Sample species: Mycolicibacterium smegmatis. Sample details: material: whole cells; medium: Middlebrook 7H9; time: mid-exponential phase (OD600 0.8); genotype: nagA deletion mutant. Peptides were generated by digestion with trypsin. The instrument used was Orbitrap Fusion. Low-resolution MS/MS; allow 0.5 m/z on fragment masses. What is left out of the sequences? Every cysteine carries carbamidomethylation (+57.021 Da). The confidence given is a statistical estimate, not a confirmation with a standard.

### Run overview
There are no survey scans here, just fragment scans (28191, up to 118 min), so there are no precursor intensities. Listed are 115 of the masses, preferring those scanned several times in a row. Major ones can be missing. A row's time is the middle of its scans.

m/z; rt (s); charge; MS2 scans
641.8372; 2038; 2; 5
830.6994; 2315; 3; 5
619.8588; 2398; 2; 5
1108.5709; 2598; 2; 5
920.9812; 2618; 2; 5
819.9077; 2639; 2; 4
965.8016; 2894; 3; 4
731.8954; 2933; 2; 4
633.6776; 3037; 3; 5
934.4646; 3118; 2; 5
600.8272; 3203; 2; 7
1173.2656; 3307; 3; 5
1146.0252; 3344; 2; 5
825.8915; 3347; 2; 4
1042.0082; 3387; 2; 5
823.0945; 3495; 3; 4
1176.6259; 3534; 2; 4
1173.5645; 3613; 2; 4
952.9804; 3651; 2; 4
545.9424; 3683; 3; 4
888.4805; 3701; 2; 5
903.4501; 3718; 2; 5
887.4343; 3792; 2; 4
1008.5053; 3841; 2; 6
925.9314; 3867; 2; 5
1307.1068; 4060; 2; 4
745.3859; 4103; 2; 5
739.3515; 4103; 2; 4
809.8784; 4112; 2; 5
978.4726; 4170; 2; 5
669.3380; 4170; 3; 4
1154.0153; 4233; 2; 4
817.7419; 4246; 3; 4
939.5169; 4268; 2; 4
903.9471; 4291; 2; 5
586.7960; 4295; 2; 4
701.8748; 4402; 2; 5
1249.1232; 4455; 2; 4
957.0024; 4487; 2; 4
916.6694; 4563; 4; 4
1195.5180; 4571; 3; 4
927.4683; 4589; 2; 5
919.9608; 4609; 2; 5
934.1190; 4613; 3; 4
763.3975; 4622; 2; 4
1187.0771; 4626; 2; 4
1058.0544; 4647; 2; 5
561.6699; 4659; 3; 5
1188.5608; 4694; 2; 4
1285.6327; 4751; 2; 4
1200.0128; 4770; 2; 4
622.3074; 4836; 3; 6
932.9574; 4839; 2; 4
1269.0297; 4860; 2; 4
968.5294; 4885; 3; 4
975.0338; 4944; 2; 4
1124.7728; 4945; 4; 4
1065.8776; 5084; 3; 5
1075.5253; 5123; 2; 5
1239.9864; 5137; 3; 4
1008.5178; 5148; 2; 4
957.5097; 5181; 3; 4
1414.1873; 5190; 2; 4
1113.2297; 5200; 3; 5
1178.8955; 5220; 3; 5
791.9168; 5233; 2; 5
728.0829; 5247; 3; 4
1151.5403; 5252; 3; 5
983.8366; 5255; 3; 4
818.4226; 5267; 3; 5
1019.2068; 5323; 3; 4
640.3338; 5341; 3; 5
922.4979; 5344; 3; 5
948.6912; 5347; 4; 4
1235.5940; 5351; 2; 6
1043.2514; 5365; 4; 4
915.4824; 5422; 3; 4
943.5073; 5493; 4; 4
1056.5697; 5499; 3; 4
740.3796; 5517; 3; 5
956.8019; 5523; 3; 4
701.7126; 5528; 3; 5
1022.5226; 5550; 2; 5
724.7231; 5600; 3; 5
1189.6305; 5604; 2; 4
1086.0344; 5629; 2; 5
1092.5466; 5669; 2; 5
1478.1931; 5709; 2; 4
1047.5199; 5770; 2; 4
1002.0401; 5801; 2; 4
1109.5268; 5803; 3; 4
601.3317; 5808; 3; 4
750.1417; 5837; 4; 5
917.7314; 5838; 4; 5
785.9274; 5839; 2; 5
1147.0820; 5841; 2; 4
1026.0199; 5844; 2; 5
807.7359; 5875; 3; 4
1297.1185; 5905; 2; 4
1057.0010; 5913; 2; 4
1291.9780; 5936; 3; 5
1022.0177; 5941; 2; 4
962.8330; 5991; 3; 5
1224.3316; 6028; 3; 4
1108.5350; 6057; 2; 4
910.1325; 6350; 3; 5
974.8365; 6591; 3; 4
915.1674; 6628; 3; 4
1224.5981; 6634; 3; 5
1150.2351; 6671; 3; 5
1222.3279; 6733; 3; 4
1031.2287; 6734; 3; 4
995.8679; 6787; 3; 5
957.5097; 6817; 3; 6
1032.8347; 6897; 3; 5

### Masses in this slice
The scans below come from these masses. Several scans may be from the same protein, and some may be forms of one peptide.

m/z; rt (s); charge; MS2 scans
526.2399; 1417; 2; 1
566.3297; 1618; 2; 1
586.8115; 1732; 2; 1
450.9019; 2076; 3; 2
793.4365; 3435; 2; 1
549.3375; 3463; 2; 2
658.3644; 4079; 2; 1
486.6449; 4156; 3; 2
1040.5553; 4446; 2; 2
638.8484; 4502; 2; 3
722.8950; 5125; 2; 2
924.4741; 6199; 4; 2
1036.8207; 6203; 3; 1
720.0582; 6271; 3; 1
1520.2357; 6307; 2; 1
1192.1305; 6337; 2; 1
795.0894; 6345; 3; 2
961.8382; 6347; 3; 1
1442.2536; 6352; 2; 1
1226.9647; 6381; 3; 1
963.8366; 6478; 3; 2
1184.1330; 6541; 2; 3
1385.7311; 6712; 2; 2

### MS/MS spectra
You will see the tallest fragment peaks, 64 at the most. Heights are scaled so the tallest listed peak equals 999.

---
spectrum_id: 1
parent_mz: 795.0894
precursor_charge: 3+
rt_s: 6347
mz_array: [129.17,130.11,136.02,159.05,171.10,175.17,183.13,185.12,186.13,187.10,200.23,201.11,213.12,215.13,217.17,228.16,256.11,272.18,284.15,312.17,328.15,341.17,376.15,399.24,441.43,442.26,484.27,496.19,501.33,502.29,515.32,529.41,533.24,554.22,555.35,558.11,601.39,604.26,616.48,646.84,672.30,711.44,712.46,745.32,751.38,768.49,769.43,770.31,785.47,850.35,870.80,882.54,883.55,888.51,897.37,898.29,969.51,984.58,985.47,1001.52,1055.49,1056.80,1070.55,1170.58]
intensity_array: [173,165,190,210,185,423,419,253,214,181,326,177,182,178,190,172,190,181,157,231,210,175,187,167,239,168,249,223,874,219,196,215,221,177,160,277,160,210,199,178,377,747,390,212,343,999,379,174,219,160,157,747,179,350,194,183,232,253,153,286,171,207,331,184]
Candidate peptides: {"GLSM(+15.99)VDGVLLLVDASEGPLPQTR": "very strong, 99%"}
Assigned peaks:
| m/z | ion |
|---|---|
| 768.49 | y7 |
| 501.33 | y4 |
| 711.44 | y6 |
| 175.17 | y1 |
| 712.46 | y6+i |
| 769.43 | y7+i |
| 888.51 | b9 |
| 1001.52 | b10 |
| 558.11 | b11^2 |
| 984.58 | y9 |
| 484.27 | y4-17 |
| 502.29 | y4+i |
| 171.10 | b2 |
| 1170.58 | y11 |
| 1055.49 | y10 |
| 601.39 | b6-18 |
| 985.47 | y9+i |

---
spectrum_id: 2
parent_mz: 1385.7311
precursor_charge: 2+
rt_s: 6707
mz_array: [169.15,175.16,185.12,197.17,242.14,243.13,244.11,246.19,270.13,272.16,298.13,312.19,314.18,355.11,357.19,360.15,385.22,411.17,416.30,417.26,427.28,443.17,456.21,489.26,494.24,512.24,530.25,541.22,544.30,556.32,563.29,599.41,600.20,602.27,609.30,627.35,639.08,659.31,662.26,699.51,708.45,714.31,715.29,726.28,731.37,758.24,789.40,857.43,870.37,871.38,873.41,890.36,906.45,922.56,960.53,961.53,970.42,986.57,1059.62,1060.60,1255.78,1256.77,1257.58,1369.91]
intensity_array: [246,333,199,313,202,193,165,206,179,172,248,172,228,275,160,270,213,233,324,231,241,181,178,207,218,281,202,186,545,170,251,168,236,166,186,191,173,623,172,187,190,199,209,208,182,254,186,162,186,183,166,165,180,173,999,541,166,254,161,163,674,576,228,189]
Candidate peptides: {"EIEGTPVYPSLSELPVVPDLVDVFR": "strong, 90%"}
Assigned peaks:
| m/z | ion |
|---|---|
| 960.53 | y8 |
| 1255.78 | y11 |
| 1256.77 | y11+i |
| 961.53 | y8+i |
| 175.16 | y1 |
| 512.24 | b5-18 |
| 986.57 | b9 |
| 411.17 | b4-18 |
| 726.28 | b7 |
| 530.25 | b5 |
| 627.35 | b6 |
| 708.45 | b7-18 |
| 609.30 | b6-18 |
| 731.37 | y6-17 |
| 599.41 | a6 |
| 1059.62 | y9 |

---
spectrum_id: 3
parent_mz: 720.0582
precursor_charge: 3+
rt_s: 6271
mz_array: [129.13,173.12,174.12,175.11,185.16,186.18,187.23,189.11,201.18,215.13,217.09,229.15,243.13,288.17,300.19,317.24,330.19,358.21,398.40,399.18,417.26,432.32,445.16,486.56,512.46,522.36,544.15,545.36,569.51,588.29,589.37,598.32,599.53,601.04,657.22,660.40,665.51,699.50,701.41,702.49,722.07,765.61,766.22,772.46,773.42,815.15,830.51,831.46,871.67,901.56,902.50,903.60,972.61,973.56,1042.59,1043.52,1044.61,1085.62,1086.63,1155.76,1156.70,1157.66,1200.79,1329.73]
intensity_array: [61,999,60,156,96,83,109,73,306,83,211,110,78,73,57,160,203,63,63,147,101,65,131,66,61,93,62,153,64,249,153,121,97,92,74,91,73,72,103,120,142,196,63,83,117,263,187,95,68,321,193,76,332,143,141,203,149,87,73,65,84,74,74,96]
Candidate peptides: {"SISEIVSLEDIAAGIDKLER": "very strong, 98%"}
Assigned peaks:
| m/z | ion |
|---|---|
| 173.12 | a2 |
| 972.61 | y9 |
| 901.56 | y8 |
| 201.18 | b2 |
| 815.15 | y15^2 |
| 765.61 | y14^2 |
| 902.50 | y8+i |
| 830.51 | y7 |
| 175.11 | y1 |
| 545.36 | y4 |
| 399.18 | b4-18 or y3-18 |
| 973.56 | y9+i |
| 722.07 | y13^2 |
| 773.42 | y6 |
| 417.26 | y3 or b4 |
| 1329.73 | y12 |
| 831.46 | y7+i |
| 601.04 | y11^2 |
| 660.40 | y5 |
| 1085.62 | y10 |
| 1200.79 | y11 |
| 1086.63 | y10+i |
| 665.51 | y12^2 |
| 288.17 | b3 |

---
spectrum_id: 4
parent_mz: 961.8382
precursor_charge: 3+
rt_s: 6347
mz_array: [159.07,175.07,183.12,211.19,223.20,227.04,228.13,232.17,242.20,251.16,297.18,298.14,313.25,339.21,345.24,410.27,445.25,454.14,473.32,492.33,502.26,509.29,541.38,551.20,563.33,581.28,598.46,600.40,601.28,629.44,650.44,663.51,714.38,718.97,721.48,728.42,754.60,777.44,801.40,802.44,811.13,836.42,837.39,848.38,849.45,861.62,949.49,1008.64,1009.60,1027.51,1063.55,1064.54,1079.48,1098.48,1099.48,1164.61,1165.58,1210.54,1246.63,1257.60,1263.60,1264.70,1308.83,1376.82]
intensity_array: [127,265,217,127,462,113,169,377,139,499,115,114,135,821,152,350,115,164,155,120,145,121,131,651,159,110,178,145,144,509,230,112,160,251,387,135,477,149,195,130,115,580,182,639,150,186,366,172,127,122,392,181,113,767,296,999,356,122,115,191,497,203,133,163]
Candidate peptides: {"HIPPPSGDPEAPLQALVTNLDASAFLGR": "very strong, 99%"}
Assigned peaks:
| m/z | ion |
|---|---|
| 1164.61 | y11 |
| 1098.48 | b11 |
| 836.42 | y8 |
| 629.44 | b6 |
| 251.16 | b2 |
| 1263.60 | y12 |
| 754.60 | b15^2 |
| 223.20 | a2 |
| 1063.55 | y10 |
| 721.48 | y7 |
| 232.17 | y2 |
| 949.49 | y9 |
| 1165.58 | y11+i |
| 1099.48 | b11+i |
| 175.07 | y1 |
| 718.97 | b14^2 |
| 650.44 | y6 |
| 1264.70 | y12+i |
| 801.40 | b8 |
| 837.39 | y8+i |
| 1064.54 | y10+i |
| 598.46 | b12^2 |
| 1376.82 | y13 |
| 563.33 | y5 |
| 345.24 | y3 |
| 802.44 | b8+i |
| 1027.51 | b10 |
| 492.33 | y4 |
| 1246.63 | y12-17 |
| 445.25 | b4 |
| 811.13 | b16^2 |

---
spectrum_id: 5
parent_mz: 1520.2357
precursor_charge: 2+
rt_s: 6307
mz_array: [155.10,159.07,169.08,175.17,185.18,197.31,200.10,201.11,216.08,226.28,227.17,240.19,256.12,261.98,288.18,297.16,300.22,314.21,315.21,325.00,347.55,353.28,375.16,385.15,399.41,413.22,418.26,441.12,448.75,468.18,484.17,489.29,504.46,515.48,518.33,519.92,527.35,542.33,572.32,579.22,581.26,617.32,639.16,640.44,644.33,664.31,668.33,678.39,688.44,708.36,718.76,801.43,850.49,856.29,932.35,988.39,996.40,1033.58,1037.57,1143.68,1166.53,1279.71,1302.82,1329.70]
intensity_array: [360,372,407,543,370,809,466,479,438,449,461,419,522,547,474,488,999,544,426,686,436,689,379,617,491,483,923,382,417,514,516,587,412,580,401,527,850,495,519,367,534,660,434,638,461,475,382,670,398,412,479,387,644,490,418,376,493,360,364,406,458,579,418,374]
Candidate peptides: {"IAEVVSDSHDLLLDVASDLDEDAQAAAEK": "strong, 90%"}
Assigned peaks:
| m/z | ion |
|---|---|
| 418.26 | y4 |
| 617.32 | y6 |
| 489.29 | y5 |
| 1279.71 | b12 |
| 314.21 | b3 |
| 413.22 | b4 |
| 1166.53 | b11 |
| 932.35 | y9 |
| 688.44 | y7 |
| 801.43 | b8 |
| 185.18 | b2 |

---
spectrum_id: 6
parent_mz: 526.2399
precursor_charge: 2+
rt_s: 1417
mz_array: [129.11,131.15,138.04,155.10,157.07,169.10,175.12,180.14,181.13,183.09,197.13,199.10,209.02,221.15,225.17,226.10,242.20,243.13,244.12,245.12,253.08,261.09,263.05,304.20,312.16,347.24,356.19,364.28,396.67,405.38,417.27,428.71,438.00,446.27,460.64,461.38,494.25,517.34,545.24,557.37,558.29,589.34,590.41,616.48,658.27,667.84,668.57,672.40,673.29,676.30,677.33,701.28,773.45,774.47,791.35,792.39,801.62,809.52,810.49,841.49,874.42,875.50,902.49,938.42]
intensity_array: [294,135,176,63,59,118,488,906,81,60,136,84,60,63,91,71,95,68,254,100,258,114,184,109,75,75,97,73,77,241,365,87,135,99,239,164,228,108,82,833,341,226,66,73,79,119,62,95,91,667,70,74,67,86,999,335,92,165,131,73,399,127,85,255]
Candidate peptides: {"IM(+15.99)DSGDLER": "very strong, 99%"}
Assigned peaks:
| m/z | ion |
|---|---|
| 791.35 | y7 |
| 676.30 | y6 |
| 175.12 | y1 |
| 417.27 | y3 |
| 792.39 | y7+i |
| 938.42 | y8 |
| 589.34 | y5 |
| 261.09 | b2 |
| 304.20 | y2 |
| 517.34 | precursor-18^2 |
| 658.27 | y6-18 |
| 677.33 | y6+i |
| 773.45 | y7-18 |
| 590.41 | y5+i |
| 157.07 | y1-18 |

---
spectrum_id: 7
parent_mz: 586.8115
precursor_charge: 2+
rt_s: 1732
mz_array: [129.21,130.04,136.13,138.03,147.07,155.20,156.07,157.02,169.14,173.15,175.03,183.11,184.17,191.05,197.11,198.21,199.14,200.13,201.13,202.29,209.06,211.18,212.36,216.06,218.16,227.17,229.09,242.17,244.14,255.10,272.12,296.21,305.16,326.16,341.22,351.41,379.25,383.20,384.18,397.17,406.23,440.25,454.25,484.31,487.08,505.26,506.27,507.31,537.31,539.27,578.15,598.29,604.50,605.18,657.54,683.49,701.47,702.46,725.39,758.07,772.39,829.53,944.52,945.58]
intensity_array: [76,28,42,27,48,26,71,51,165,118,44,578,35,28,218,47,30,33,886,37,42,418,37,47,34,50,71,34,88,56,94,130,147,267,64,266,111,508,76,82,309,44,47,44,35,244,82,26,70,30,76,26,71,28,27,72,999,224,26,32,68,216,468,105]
Candidate peptides: {"EVDGAPVVTSAK": "very strong, 99%"}
Assigned peaks:
| m/z | ion |
|---|---|
| 701.47 | y7 |
| 201.13 | a2 |
| 383.20 | b4-18 |
| 944.52 | y10 |
| 211.18 | b2-18 |
| 406.23 | y4 |
| 326.16 | b3-18 |
| 351.41 | y7^2 |
| 505.26 | y5 |
| 702.46 | y7+i |
| 829.53 | y9 |
| 305.16 | y3 |
| 945.58 | y10+i |
| 506.27 | y5+i |
| 683.49 | y7-18 |
| 229.09 | b2 |
| 604.50 | y6 |
| 772.39 | y8 |
| 147.07 | y1 |
| 454.25 | b5-18 |
| 218.16 | y2 |
| 200.13 | y2-18 |

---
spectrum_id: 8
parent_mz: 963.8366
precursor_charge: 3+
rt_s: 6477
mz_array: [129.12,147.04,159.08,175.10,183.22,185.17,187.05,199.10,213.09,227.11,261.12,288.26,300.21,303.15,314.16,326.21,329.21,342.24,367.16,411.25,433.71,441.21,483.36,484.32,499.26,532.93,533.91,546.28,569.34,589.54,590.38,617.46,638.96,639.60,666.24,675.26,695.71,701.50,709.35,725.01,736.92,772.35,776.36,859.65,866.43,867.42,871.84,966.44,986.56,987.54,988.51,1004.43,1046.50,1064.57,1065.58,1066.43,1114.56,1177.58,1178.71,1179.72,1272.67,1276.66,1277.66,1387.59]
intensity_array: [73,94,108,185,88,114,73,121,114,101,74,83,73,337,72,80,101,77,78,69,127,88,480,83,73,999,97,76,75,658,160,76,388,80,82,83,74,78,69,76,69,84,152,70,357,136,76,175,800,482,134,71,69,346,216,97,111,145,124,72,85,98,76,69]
Candidate peptides: {"THGAIDAAEVVIVLIDASQPLTEQDQR": "very strong, 99%"}
Assigned peaks:
| m/z | ion |
|---|---|
| 532.93 | b11^2 |
| 986.56 | y8 |
| 589.54 | b12^2 |
| 987.54 | y8+i |
| 483.36 | b10^2 |
| 638.96 | b13^2 |
| 866.43 | b9 |
| 1064.57 | b11 |
| 303.15 | y2 |
| 1065.58 | b11+i |
| 175.10 | y1 |
| 776.36 | y6 |
| 1177.58 | b12 |
| 867.42 | b9+i |
| 433.71 | b9^2 |
| 1178.71 | b12+i |
| 1114.56 | y9 |
| 1276.66 | b13 |
| 1272.67 | y11 |
| 675.26 | y5 |
| 666.24 | b7 |
| 367.16 | b4 |
| 1277.66 | b13+i |
| 546.28 | y4 |
| 1387.59 | y12 |
| 709.35 | a8 |
| 1046.50 | b11-18 |

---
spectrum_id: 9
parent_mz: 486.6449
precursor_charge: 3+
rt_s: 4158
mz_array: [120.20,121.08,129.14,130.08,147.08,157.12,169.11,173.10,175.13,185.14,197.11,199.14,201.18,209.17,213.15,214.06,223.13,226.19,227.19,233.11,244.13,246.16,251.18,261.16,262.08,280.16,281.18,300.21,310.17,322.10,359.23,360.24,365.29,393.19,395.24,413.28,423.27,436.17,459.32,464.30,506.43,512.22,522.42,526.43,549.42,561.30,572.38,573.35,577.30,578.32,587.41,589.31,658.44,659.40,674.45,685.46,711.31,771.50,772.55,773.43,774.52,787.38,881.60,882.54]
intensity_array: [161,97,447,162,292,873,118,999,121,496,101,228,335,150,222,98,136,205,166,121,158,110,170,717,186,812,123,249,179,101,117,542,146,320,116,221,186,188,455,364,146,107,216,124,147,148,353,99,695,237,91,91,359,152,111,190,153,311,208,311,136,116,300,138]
Candidate peptides: {"ALAAHLPVILVVNK": "very strong, 99%"}
Assigned peaks:
| m/z | ion |
|---|---|
| 157.12 | a2 |
| 261.16 | y2 |
| 577.30 | b6 |
| 360.24 | y3 |
| 185.14 | b2 |
| 459.32 | y4 |
| 129.14 | y1-18 |
| 464.30 | b5 |
| 572.38 | y5 |
| 393.19 | y7^2 |
| 773.43 | b8 |
| 881.60 | y8 |
| 147.08 | y1 |
| 578.32 | b6+i |
| 685.46 | y6 |
| 244.13 | y2-17 |
| 882.54 | y8+i |
| 774.52 | b8+i |
| 674.45 | b7 |
| 573.35 | y5+i |

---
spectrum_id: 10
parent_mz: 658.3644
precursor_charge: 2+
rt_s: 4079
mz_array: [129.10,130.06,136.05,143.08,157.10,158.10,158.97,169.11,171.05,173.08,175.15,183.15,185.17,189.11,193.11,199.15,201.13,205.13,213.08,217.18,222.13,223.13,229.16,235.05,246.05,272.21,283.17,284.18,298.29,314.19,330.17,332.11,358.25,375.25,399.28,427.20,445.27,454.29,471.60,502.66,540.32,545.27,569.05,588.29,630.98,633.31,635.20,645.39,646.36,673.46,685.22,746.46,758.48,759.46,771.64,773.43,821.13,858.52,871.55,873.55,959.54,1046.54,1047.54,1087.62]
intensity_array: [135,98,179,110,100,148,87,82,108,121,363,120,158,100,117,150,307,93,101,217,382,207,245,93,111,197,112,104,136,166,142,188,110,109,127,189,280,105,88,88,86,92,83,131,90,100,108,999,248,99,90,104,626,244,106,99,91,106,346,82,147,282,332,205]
Candidate peptides: {"LDSELIGNVSIR": "very strong, 99%"}
Assigned peaks:
| m/z | ion |
|---|---|
| 645.39 | y6 |
| 758.48 | y7 |
| 175.15 | y1 |
| 871.55 | y8 |
| 201.13 | a2 |
| 445.27 | b4 |
| 646.36 | y6+i |
| 229.16 | b2 |
| 759.46 | y7+i |
| 1087.62 | y10 |
| 427.20 | b4-18 |
| 158.10 | y1-17 |
| 588.29 | y5 |
| 358.25 | y3-17 |
| 375.25 | y3 |
| 157.10 | y1-18 |
| 540.32 | b5-18 |

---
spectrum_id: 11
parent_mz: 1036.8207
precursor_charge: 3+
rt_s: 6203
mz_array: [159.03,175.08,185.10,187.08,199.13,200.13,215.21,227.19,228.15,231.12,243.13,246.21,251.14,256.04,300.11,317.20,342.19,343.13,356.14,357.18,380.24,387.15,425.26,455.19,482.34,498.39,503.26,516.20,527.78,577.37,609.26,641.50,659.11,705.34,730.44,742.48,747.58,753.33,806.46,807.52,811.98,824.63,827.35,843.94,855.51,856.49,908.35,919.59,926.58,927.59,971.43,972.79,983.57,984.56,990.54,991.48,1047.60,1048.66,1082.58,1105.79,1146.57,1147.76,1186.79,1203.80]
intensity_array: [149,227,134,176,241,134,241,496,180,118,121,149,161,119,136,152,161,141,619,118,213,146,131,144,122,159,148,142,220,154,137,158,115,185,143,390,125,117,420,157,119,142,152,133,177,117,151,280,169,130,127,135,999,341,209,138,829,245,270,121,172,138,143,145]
Candidate peptides: {"LHEPFEAM(+15.99)TIDCPEEFVGAITQLM(+15.99)AAR": "very strong, 99%"}
Assigned peaks:
| m/z | ion |
|---|---|
| 1047.60 | y10 |
| 806.46 | y7 |
| 919.59 | y8 |
| 1048.66 | y10+i |
| 175.08 | y1 |
| 380.24 | b3 |
| 990.54 | y9 |
| 705.34 | y6 |
| 1146.57 | y11 |
| 251.14 | b2 |
| 807.52 | y7+i |
| 577.37 | y5 |
| 317.20 | y3 |
| 908.35 | b15^2 |
| 246.21 | y2 |
| 1147.76 | y11+i |
| 991.48 | y9+i |
| 843.94 | b14^2 |
| 971.43 | b8 |
| 753.33 | b6 |

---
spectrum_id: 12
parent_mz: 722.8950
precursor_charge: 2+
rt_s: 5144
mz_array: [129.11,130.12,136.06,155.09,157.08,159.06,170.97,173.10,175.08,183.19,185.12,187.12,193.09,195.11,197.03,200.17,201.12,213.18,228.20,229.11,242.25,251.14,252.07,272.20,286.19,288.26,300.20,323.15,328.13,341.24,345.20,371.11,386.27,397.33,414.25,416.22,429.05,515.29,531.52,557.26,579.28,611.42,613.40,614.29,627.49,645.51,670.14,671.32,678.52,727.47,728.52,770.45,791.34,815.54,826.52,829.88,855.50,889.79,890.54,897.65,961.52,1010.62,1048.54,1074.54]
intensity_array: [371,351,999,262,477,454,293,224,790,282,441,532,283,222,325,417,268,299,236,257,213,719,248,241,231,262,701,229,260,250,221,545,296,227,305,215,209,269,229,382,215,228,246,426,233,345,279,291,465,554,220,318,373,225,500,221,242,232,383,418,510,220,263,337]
Candidate peptides: {"GELALAVLVEQM(+15.99)R": "very strong, 99%"}
Assigned peaks:
| m/z | ion |
|---|---|
| 175.08 | y1 |
| 300.20 | b3 |
| 371.11 | b4 |
| 187.12 | b2 |
| 961.52 | y8 |
| 157.08 | y1-18 |
| 678.52 | y5 |
| 159.06 | a2 |
| 890.54 | y7 |
| 791.34 | y6 |
| 1074.54 | y9 |
| 272.20 | a3 |
| 579.28 | y4 |

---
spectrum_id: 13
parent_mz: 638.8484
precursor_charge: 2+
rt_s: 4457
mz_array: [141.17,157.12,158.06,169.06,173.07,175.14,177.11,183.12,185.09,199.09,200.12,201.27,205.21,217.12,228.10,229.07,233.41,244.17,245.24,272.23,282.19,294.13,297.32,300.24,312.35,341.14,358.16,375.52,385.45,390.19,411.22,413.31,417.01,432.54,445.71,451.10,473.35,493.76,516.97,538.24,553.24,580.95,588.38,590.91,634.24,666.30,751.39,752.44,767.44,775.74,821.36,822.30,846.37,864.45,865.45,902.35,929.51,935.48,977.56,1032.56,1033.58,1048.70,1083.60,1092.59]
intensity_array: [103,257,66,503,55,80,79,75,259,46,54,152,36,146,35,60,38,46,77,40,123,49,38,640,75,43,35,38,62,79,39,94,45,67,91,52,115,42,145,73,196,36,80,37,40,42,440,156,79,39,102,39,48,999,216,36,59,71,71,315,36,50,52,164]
Candidate peptides: {"ALDLPTLYASGR": "very strong, 99%"}
Assigned peaks:
| m/z | ion |
|---|---|
| 864.45 | y8 |
| 300.24 | b3 |
| 185.09 | b2 |
| 157.12 | a2 or y1-18 |
| 865.45 | y8+i |
| 553.24 | y5 |
| 1092.59 | y10 |
| 282.19 | b3-18 |
| 413.31 | b4 |
| 175.14 | y1 |
| 767.44 | y7 |
| 390.19 | y4 |
| 977.56 | y9 |
| 846.37 | y8-18 |
| 666.30 | y6 |
| 272.23 | a3 |

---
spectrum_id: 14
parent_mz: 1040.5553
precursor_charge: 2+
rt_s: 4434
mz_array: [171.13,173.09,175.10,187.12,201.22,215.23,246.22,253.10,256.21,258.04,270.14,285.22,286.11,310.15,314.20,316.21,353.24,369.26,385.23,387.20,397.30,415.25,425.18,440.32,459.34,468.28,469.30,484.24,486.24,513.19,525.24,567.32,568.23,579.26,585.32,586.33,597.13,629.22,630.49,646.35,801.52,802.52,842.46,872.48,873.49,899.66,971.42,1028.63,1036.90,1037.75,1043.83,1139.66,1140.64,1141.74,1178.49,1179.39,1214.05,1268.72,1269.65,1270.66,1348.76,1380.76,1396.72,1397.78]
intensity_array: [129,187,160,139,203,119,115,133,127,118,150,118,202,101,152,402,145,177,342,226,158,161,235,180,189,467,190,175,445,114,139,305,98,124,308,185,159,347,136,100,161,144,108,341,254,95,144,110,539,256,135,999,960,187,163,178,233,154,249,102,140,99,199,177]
Candidate peptides: {"TVDVAVVQEPAVAGDVAANVR": "very strong, 99%"}
Assigned peaks:
| m/z | ion |
|---|---|
| 1139.66 | y12 |
| 468.28 | b5-18 |
| 486.24 | b5 |
| 316.21 | b3 |
| 629.22 | y6 |
| 872.48 | y9 |
| 585.32 | b6 |
| 567.32 | b6-18 |
| 387.20 | a4 |
| 201.22 | b2 |
| 1396.72 | y14 |
| 469.30 | b5-18+i |
| 459.34 | y4 |
| 173.09 | a2 |
| 1397.78 | y14+i |
| 415.25 | b4 |
| 801.52 | y8 |
| 175.10 | y1 |
| 397.30 | b4-18 |
| 1268.72 | y13 |
| 971.42 | y10 |
| 256.21 | y2-18 |
| 568.23 | b6-18+i |

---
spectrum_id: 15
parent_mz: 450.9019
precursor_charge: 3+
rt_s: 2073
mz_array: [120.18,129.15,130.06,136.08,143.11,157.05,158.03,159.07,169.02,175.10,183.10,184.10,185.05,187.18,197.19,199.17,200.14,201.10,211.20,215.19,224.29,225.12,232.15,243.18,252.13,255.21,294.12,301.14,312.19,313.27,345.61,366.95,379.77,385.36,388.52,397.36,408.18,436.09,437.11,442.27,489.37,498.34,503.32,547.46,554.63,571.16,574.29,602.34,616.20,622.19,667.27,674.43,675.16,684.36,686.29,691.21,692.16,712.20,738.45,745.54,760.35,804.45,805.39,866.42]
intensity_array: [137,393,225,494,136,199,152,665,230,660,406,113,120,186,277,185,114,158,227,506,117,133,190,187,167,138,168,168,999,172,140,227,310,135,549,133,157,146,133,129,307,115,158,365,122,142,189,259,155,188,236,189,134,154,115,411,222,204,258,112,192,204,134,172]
Candidate peptides: {"LELEQAFAHHR": "very strong, 99%"}
Assigned peaks:
| m/z | ion |
|---|---|
| 312.19 | y2 |
| 175.10 | y1 |
| 215.19 | a2 |
| 738.45 | y6 |
| 667.27 | y5 |
| 243.18 | b2 |
| 866.42 | y7 |
| 294.12 | y2-18 |
| 684.36 | b6 |
| 120.18 | imm. F |
| 225.12 | b2-18 or y3^2 |
| 498.34 | y8^2 |

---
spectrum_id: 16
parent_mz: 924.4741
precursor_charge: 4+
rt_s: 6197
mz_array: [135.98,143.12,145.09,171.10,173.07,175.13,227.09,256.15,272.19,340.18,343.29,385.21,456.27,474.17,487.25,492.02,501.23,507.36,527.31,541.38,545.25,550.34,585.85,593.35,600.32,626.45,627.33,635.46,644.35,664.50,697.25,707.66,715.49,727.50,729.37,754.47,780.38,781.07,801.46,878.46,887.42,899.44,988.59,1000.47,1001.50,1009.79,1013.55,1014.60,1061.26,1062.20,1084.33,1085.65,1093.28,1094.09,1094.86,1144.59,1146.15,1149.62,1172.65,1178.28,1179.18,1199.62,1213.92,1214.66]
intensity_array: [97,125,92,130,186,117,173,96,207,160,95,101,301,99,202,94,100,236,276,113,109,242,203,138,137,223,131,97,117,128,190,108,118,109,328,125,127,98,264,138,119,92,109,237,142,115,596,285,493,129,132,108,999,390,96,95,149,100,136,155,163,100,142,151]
Candidate peptides: {"TATAEAVAGDIVAVAGIPEIM(+15.99)IGDTLADPDHAHALPR": "very strong, 99%"}
Assigned peaks:
| m/z | ion |
|---|---|
| 1093.28 | y20^2 |
| 1013.55 | y9 |
| 729.37 | y20^3 |
| 456.27 | y4 |
| 1014.60 | y9+i |
| 801.46 | y7 |
| 1000.47 | b11 |
| 507.36 | y9^2 |
| 272.19 | y2 |
| 173.07 | b2 |
| 1178.28 | y22^2 |
| 1213.92 | y23^2 |
| 1001.50 | b11+i |
| 593.35 | y5 |
| 600.32 | y11^2 |
| 1084.33 | b23^2 or y20-18^2 |
| 664.50 | y6 |
| 887.42 | b10 |
| 715.49 | b8 |
| 644.35 | b7 |
| 175.13 | y1 |
| 545.25 | b6 |
| 385.21 | y3 |
| 1149.62 | y21^2 |
| 1199.62 | y11 |
| 474.17 | b5 |
| 256.15 | b3-18 |
| 145.09 | a2 |
| 899.44 | y8-17 or y26^3 |

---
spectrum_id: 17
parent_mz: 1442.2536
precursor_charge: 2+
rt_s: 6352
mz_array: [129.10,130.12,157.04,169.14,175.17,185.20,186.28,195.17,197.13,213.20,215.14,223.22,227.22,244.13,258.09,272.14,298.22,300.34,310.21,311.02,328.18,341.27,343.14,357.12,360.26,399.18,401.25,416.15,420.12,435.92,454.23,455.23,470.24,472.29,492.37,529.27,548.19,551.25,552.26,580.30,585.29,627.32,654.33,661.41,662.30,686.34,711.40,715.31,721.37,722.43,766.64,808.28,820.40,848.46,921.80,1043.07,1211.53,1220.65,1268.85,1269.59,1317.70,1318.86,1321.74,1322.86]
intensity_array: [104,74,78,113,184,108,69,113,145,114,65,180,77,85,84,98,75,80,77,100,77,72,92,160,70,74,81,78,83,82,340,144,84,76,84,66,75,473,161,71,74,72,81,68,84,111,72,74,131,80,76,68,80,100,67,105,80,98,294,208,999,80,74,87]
The same neutral mass as scan 4, in a different charge state and at about the same time. Recurring here: that scan's y1, y4 and y7.
Candidate peptides: {"HIPPPSGDPEAPLQALVTNLDASAFLGR": "weak, 60%"}
Assigned peaks:
| m/z | ion |
|---|---|
| 1268.85 | y25^2 |
| 175.17 | y1 |
| 223.22 | a2 |
| 721.37 | y7 |
| 686.34 | b7 |
| 492.37 | y4 |
| 722.43 | y7+i |
| 157.04 | y1-18 |
| 328.18 | y3-17 |
| 215.14 | y2-17 |

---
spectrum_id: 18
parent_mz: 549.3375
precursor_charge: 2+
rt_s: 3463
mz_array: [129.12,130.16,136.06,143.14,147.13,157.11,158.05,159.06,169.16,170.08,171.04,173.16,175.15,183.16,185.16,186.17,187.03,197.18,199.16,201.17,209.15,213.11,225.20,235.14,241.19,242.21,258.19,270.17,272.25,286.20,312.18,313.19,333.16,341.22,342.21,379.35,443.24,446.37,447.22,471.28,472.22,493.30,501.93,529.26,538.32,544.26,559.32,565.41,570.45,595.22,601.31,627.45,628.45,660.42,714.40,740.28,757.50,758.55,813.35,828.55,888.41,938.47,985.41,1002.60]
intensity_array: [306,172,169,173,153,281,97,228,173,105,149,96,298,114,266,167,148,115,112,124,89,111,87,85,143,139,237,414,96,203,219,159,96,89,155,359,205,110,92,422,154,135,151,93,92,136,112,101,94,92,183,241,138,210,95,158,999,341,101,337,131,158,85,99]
Candidate peptides: {"VGIAPTLIGTR": "very strong, 99%"}
Assigned peaks:
| m/z | ion |
|---|---|
| 757.50 | y7 |
| 471.28 | y9^2 |
| 270.17 | b3 |
| 379.35 | y7^2 |
| 758.55 | y7+i |
| 828.55 | y8 |
| 129.12 | a2 |
| 175.15 | y1 |
| 157.11 | b2 |
| 258.19 | y2-18 |
| 660.42 | y6 |
| 559.32 | y5 |
| 446.37 | y4 |
| 333.16 | y3 |
| 341.22 | b4 |

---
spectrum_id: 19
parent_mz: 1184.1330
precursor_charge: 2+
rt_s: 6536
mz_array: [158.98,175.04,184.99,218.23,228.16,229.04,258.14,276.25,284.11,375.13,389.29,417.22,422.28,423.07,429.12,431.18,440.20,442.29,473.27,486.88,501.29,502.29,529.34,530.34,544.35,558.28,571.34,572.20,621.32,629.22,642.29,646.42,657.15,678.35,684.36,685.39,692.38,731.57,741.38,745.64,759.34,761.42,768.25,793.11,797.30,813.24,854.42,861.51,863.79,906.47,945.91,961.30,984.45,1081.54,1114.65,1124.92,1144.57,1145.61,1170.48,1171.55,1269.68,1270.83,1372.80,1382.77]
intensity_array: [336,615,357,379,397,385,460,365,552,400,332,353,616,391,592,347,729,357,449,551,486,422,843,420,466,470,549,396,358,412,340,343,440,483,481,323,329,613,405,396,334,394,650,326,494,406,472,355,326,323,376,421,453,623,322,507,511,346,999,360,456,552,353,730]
Against scan 1, this peptide measures about 15.99 Da lighter. Recurring here: scan 1's y1, y4, y7, y9 and y11.
Candidate peptides: {"GLSMVDGVLLLVDASEGPLPQTR": "very strong, 99%"}
Assigned peaks:
| m/z | ion |
|---|---|
| 1170.48 | y11 |
| 1382.77 | y13 |
| 768.25 | y7 |
| 175.04 | y1 |
| 501.29 | y4 |
| 854.42 | b9-18 or y16^2 |
| 258.14 | b3 |
| 1269.68 | y12 |
| 984.45 | y9 |
| 741.38 | b8-18 |
| 276.25 | y2 |
| 1171.55 | y11+i |
| 642.29 | b7-18 |
| 759.34 | b8 |
| 389.29 | b4 |

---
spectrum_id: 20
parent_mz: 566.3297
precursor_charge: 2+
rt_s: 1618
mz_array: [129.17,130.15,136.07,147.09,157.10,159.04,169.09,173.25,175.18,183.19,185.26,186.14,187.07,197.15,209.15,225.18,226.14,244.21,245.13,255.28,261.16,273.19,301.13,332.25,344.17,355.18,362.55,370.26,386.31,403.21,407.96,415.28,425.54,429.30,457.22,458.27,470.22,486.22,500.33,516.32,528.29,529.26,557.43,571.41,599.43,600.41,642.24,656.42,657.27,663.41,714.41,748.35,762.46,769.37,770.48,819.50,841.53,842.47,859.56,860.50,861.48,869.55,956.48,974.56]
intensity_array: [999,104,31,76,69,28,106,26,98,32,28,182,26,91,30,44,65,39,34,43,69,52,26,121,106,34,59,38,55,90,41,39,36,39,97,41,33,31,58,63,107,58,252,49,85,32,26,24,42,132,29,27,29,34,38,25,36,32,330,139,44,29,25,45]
Candidate peptides: {"SGKPVFLAANK": "very strong, 99%"}
Assigned peaks:
| m/z | ion |
|---|---|
| 129.17 | y1-18 |
| 859.56 | y8 |
| 557.43 | precursor-18^2 |
| 860.50 | y8+i |
| 663.41 | y6 |
| 332.25 | y3 |
| 403.21 | y4 |
| 599.43 | b6-17 |
| 147.09 | y1 |
| 261.16 | y2 |
| 516.32 | y5 |
| 273.19 | b3 |
| 244.21 | y2-17 |
| 370.26 | b4 |
| 841.53 | y8-18 |
| 600.41 | b6-17+i |
| 762.46 | y7 |

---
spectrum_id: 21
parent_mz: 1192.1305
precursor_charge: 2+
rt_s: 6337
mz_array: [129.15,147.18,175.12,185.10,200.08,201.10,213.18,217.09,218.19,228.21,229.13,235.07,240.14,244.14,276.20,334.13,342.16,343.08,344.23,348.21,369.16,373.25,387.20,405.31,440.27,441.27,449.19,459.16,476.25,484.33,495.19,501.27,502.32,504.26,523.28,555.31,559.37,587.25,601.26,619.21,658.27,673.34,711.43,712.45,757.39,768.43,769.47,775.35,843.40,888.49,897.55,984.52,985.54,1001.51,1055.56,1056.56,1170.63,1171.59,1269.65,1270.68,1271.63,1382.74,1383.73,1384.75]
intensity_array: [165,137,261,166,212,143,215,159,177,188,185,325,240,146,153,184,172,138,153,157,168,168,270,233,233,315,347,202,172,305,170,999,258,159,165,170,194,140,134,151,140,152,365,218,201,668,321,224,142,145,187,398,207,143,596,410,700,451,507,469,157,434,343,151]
Same neutral mass as scan 1, in a different charge state and at about the same time. The peaks in common include scan 1's b10, y1, y4, y6, y7, y9, y10 and y11.
Candidate peptides: {"GLSM(+15.99)VDGVLLLVDASEGPLPQTR": "very strong, 99%"}
Assigned peaks:
| m/z | ion |
|---|---|
| 501.27 | y4 |
| 1170.63 | y11 |
| 768.43 | y7 |
| 1055.56 | y10 |
| 1269.65 | y12 |
| 1270.68 | y12+i |
| 1171.59 | y11+i |
| 1382.74 | y13 |
| 1056.56 | y10+i |
| 984.52 | y9 |
| 711.43 | y6 |
| 1383.73 | y13+i |
| 769.47 | y7+i |
| 387.20 | b4-18 or y3-17 |
| 175.12 | y1 |
| 502.32 | y4+i |
| 240.14 | b3-18 |
| 405.31 | b4 |
| 775.35 | b8 |
| 712.45 | y6+i |
| 985.54 | y9+i |
| 757.39 | b8-18 |
| 897.55 | y8 |
| 476.25 | a5 |
| 504.26 | b5 |
| 276.20 | y2 |
| 619.21 | b6 |
| 888.49 | b9 |
| 1001.51 | b10 |
| 658.27 | b7-18 |
| 601.26 | b6-18 |

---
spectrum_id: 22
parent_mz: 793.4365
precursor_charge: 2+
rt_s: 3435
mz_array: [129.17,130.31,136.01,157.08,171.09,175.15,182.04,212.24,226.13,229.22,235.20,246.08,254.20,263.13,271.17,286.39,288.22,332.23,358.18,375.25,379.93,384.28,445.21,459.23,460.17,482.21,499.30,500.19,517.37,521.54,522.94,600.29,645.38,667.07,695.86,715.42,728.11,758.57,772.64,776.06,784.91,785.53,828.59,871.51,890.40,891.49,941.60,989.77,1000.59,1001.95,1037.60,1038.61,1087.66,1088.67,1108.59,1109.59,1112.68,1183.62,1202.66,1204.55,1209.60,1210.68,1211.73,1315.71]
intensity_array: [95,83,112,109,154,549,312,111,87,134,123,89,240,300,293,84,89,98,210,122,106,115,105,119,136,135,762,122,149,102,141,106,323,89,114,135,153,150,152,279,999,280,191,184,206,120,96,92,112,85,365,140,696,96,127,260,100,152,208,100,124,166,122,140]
Against scan 10, the neutral mass is about 270.14 Da heavier. The peaks in common include scan 10's y1, y3, y6, y7, y8 and y10. Shifted by that mass: that scan's b2 to 499.30 (b4 here), b4 to 715.42 (b6 here).
Candidate peptides: {"NRLDSELIGNVSIR": "very strong, 99%"}
Assigned peaks:
| m/z | ion |
|---|---|
| 784.91 | precursor-18^2 |
| 499.30 | b4 |
| 1087.66 | y10 |
| 175.15 | y1 |
| 645.38 | y6 |
| 271.17 | b2 |
| 254.20 | b2-17 |
| 1202.66 | y11 |
| 828.59 | b7 |
| 871.51 | y8 |
| 1183.62 | a11 |
| 758.57 | y7 |
| 1315.71 | y12 |
| 482.21 | b4-17 |
| 715.42 | b6 |
| 500.19 | b4+i |
| 375.25 | y3 |
| 384.28 | b3 |
| 1000.59 | y9 |
| 157.08 | y1-18 |
| 379.93 | y7^2 |
| 1112.68 | b10 |
| 941.60 | b8 |
| 1088.67 | y10+i |
| 288.22 | y2 |

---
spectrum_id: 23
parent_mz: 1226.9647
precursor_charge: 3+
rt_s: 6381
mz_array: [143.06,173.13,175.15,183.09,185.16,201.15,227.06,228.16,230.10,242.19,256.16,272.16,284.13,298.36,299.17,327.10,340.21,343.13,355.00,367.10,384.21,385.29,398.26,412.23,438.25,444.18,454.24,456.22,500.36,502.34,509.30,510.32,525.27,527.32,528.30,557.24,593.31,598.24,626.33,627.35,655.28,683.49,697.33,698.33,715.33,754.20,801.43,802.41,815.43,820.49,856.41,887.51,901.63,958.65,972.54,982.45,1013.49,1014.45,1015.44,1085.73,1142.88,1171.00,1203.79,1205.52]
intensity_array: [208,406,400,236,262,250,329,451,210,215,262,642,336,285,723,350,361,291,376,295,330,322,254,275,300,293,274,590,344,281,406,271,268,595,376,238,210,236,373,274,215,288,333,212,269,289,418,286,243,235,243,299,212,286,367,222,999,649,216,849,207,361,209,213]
Relative to scan 16, the neutral mass is about 16.00 Da lighter. Shared peaks include scan 16's b10, y1, y2, y3, y4, y5, y7 and y9. Shifted by that mass, divided by the ion's charge: scan 16's y23^2 to 1205.52.
Candidate peptides: {"TATAEAVAGDIVAVAGIPEIMIGDTLADPDHAHALPR": "strong, 90%"}
Assigned peaks:
| m/z | ion |
|---|---|
| 1013.49 | y9 |
| 1014.45 | y9+i |
| 272.16 | y2 |
| 456.22 | y4 |
| 801.43 | y7 |
| 173.13 | b2 |
| 175.15 | y1 |
| 626.33 | b7-18 |
| 697.33 | b8-18 |
| 385.29 | y3 |
| 438.25 | y4-18 |
| 887.51 | b10 |
| 444.18 | b10^2 |
| 715.33 | b8 |
| 256.16 | b3-18 |
| 982.45 | b11-18 |
| 1205.52 | y23^2 |
| 593.31 | y5 |

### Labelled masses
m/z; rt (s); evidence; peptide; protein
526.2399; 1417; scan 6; IM(+15.99)DSGDLER; typA
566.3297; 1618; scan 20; SGKPVFLAANK; engA
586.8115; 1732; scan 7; EVDGAPVVTSAK; typA
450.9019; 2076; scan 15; LELEQAFAHHR; Transcriptional regulator, GntR family protein (A0QZJ0)
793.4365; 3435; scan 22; NRLDSELIGNVSIR; typA
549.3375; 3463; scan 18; VGIAPTLIGTR; Uncharacterized protein (A0R5E0)
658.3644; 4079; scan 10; LDSELIGNVSIR; typA
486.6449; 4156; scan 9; ALAAHLPVILVVNK; typA
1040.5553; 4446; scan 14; TVDVAVVQEPAVAGDVAANVR; NAD(+) synthase (I7GG30)
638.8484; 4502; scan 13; ALDLPTLYASGR; typA
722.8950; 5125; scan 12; GELALAVLVEQM(+15.99)R; typA
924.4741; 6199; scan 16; TATAEAVAGDIVAVAGIPEIM(+15.99)IGDTLADPDHAHALPR; typA
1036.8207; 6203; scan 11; LHEPFEAM(+15.99)TIDCPEEFVGAITQLM(+15.99)AAR; typA
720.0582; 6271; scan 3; SISEIVSLEDIAAGIDKLER; Dehydrogenase (A0R2Z4)
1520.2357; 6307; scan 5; IAEVVSDSHDLLLDVASDLDEDAQAAAEK; typA
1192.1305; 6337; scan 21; GLSM(+15.99)VDGVLLLVDASEGPLPQTR; typA
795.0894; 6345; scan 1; GLSM(+15.99)VDGVLLLVDASEGPLPQTR; typA
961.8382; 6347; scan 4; HIPPPSGDPEAPLQALVTNLDASAFLGR; typA
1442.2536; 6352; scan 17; HIPPPSGDPEAPLQALVTNLDASAFLGR (uncertain); typA, if the peptide is right
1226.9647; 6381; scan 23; TATAEAVAGDIVAVAGIPEIMIGDTLADPDHAHALPR; typA
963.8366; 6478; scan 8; THGAIDAAEVVIVLIDASQPLTEQDQR; engA
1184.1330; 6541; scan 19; GLSMVDGVLLLVDASEGPLPQTR; typA
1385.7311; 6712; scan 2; EIEGTPVYPSLSELPVVPDLVDVFR; CoA binding domain protein (I7FVU5)

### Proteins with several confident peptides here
- Scans 1, 4, 5, 6, 7, 9, 10, 11, 12, 13, 16, 19, 21, 22 and 23: 12 peptides of Large ribosomal subunit assembly factor BipA (typA, I7G6X1). These scans cover residues 45-53, 96-118, 124-137, 145-185, 215-242, 264-275, 288-324, 359-372, 388-400 and 422-448 of its 633 residues. Scan 17 may belong here too.
- Scans 8 and 20: 2 peptides of GTPase Der (engA, I7FF59). These scans cover residues 142-152 and 285-311 of its 471 residues.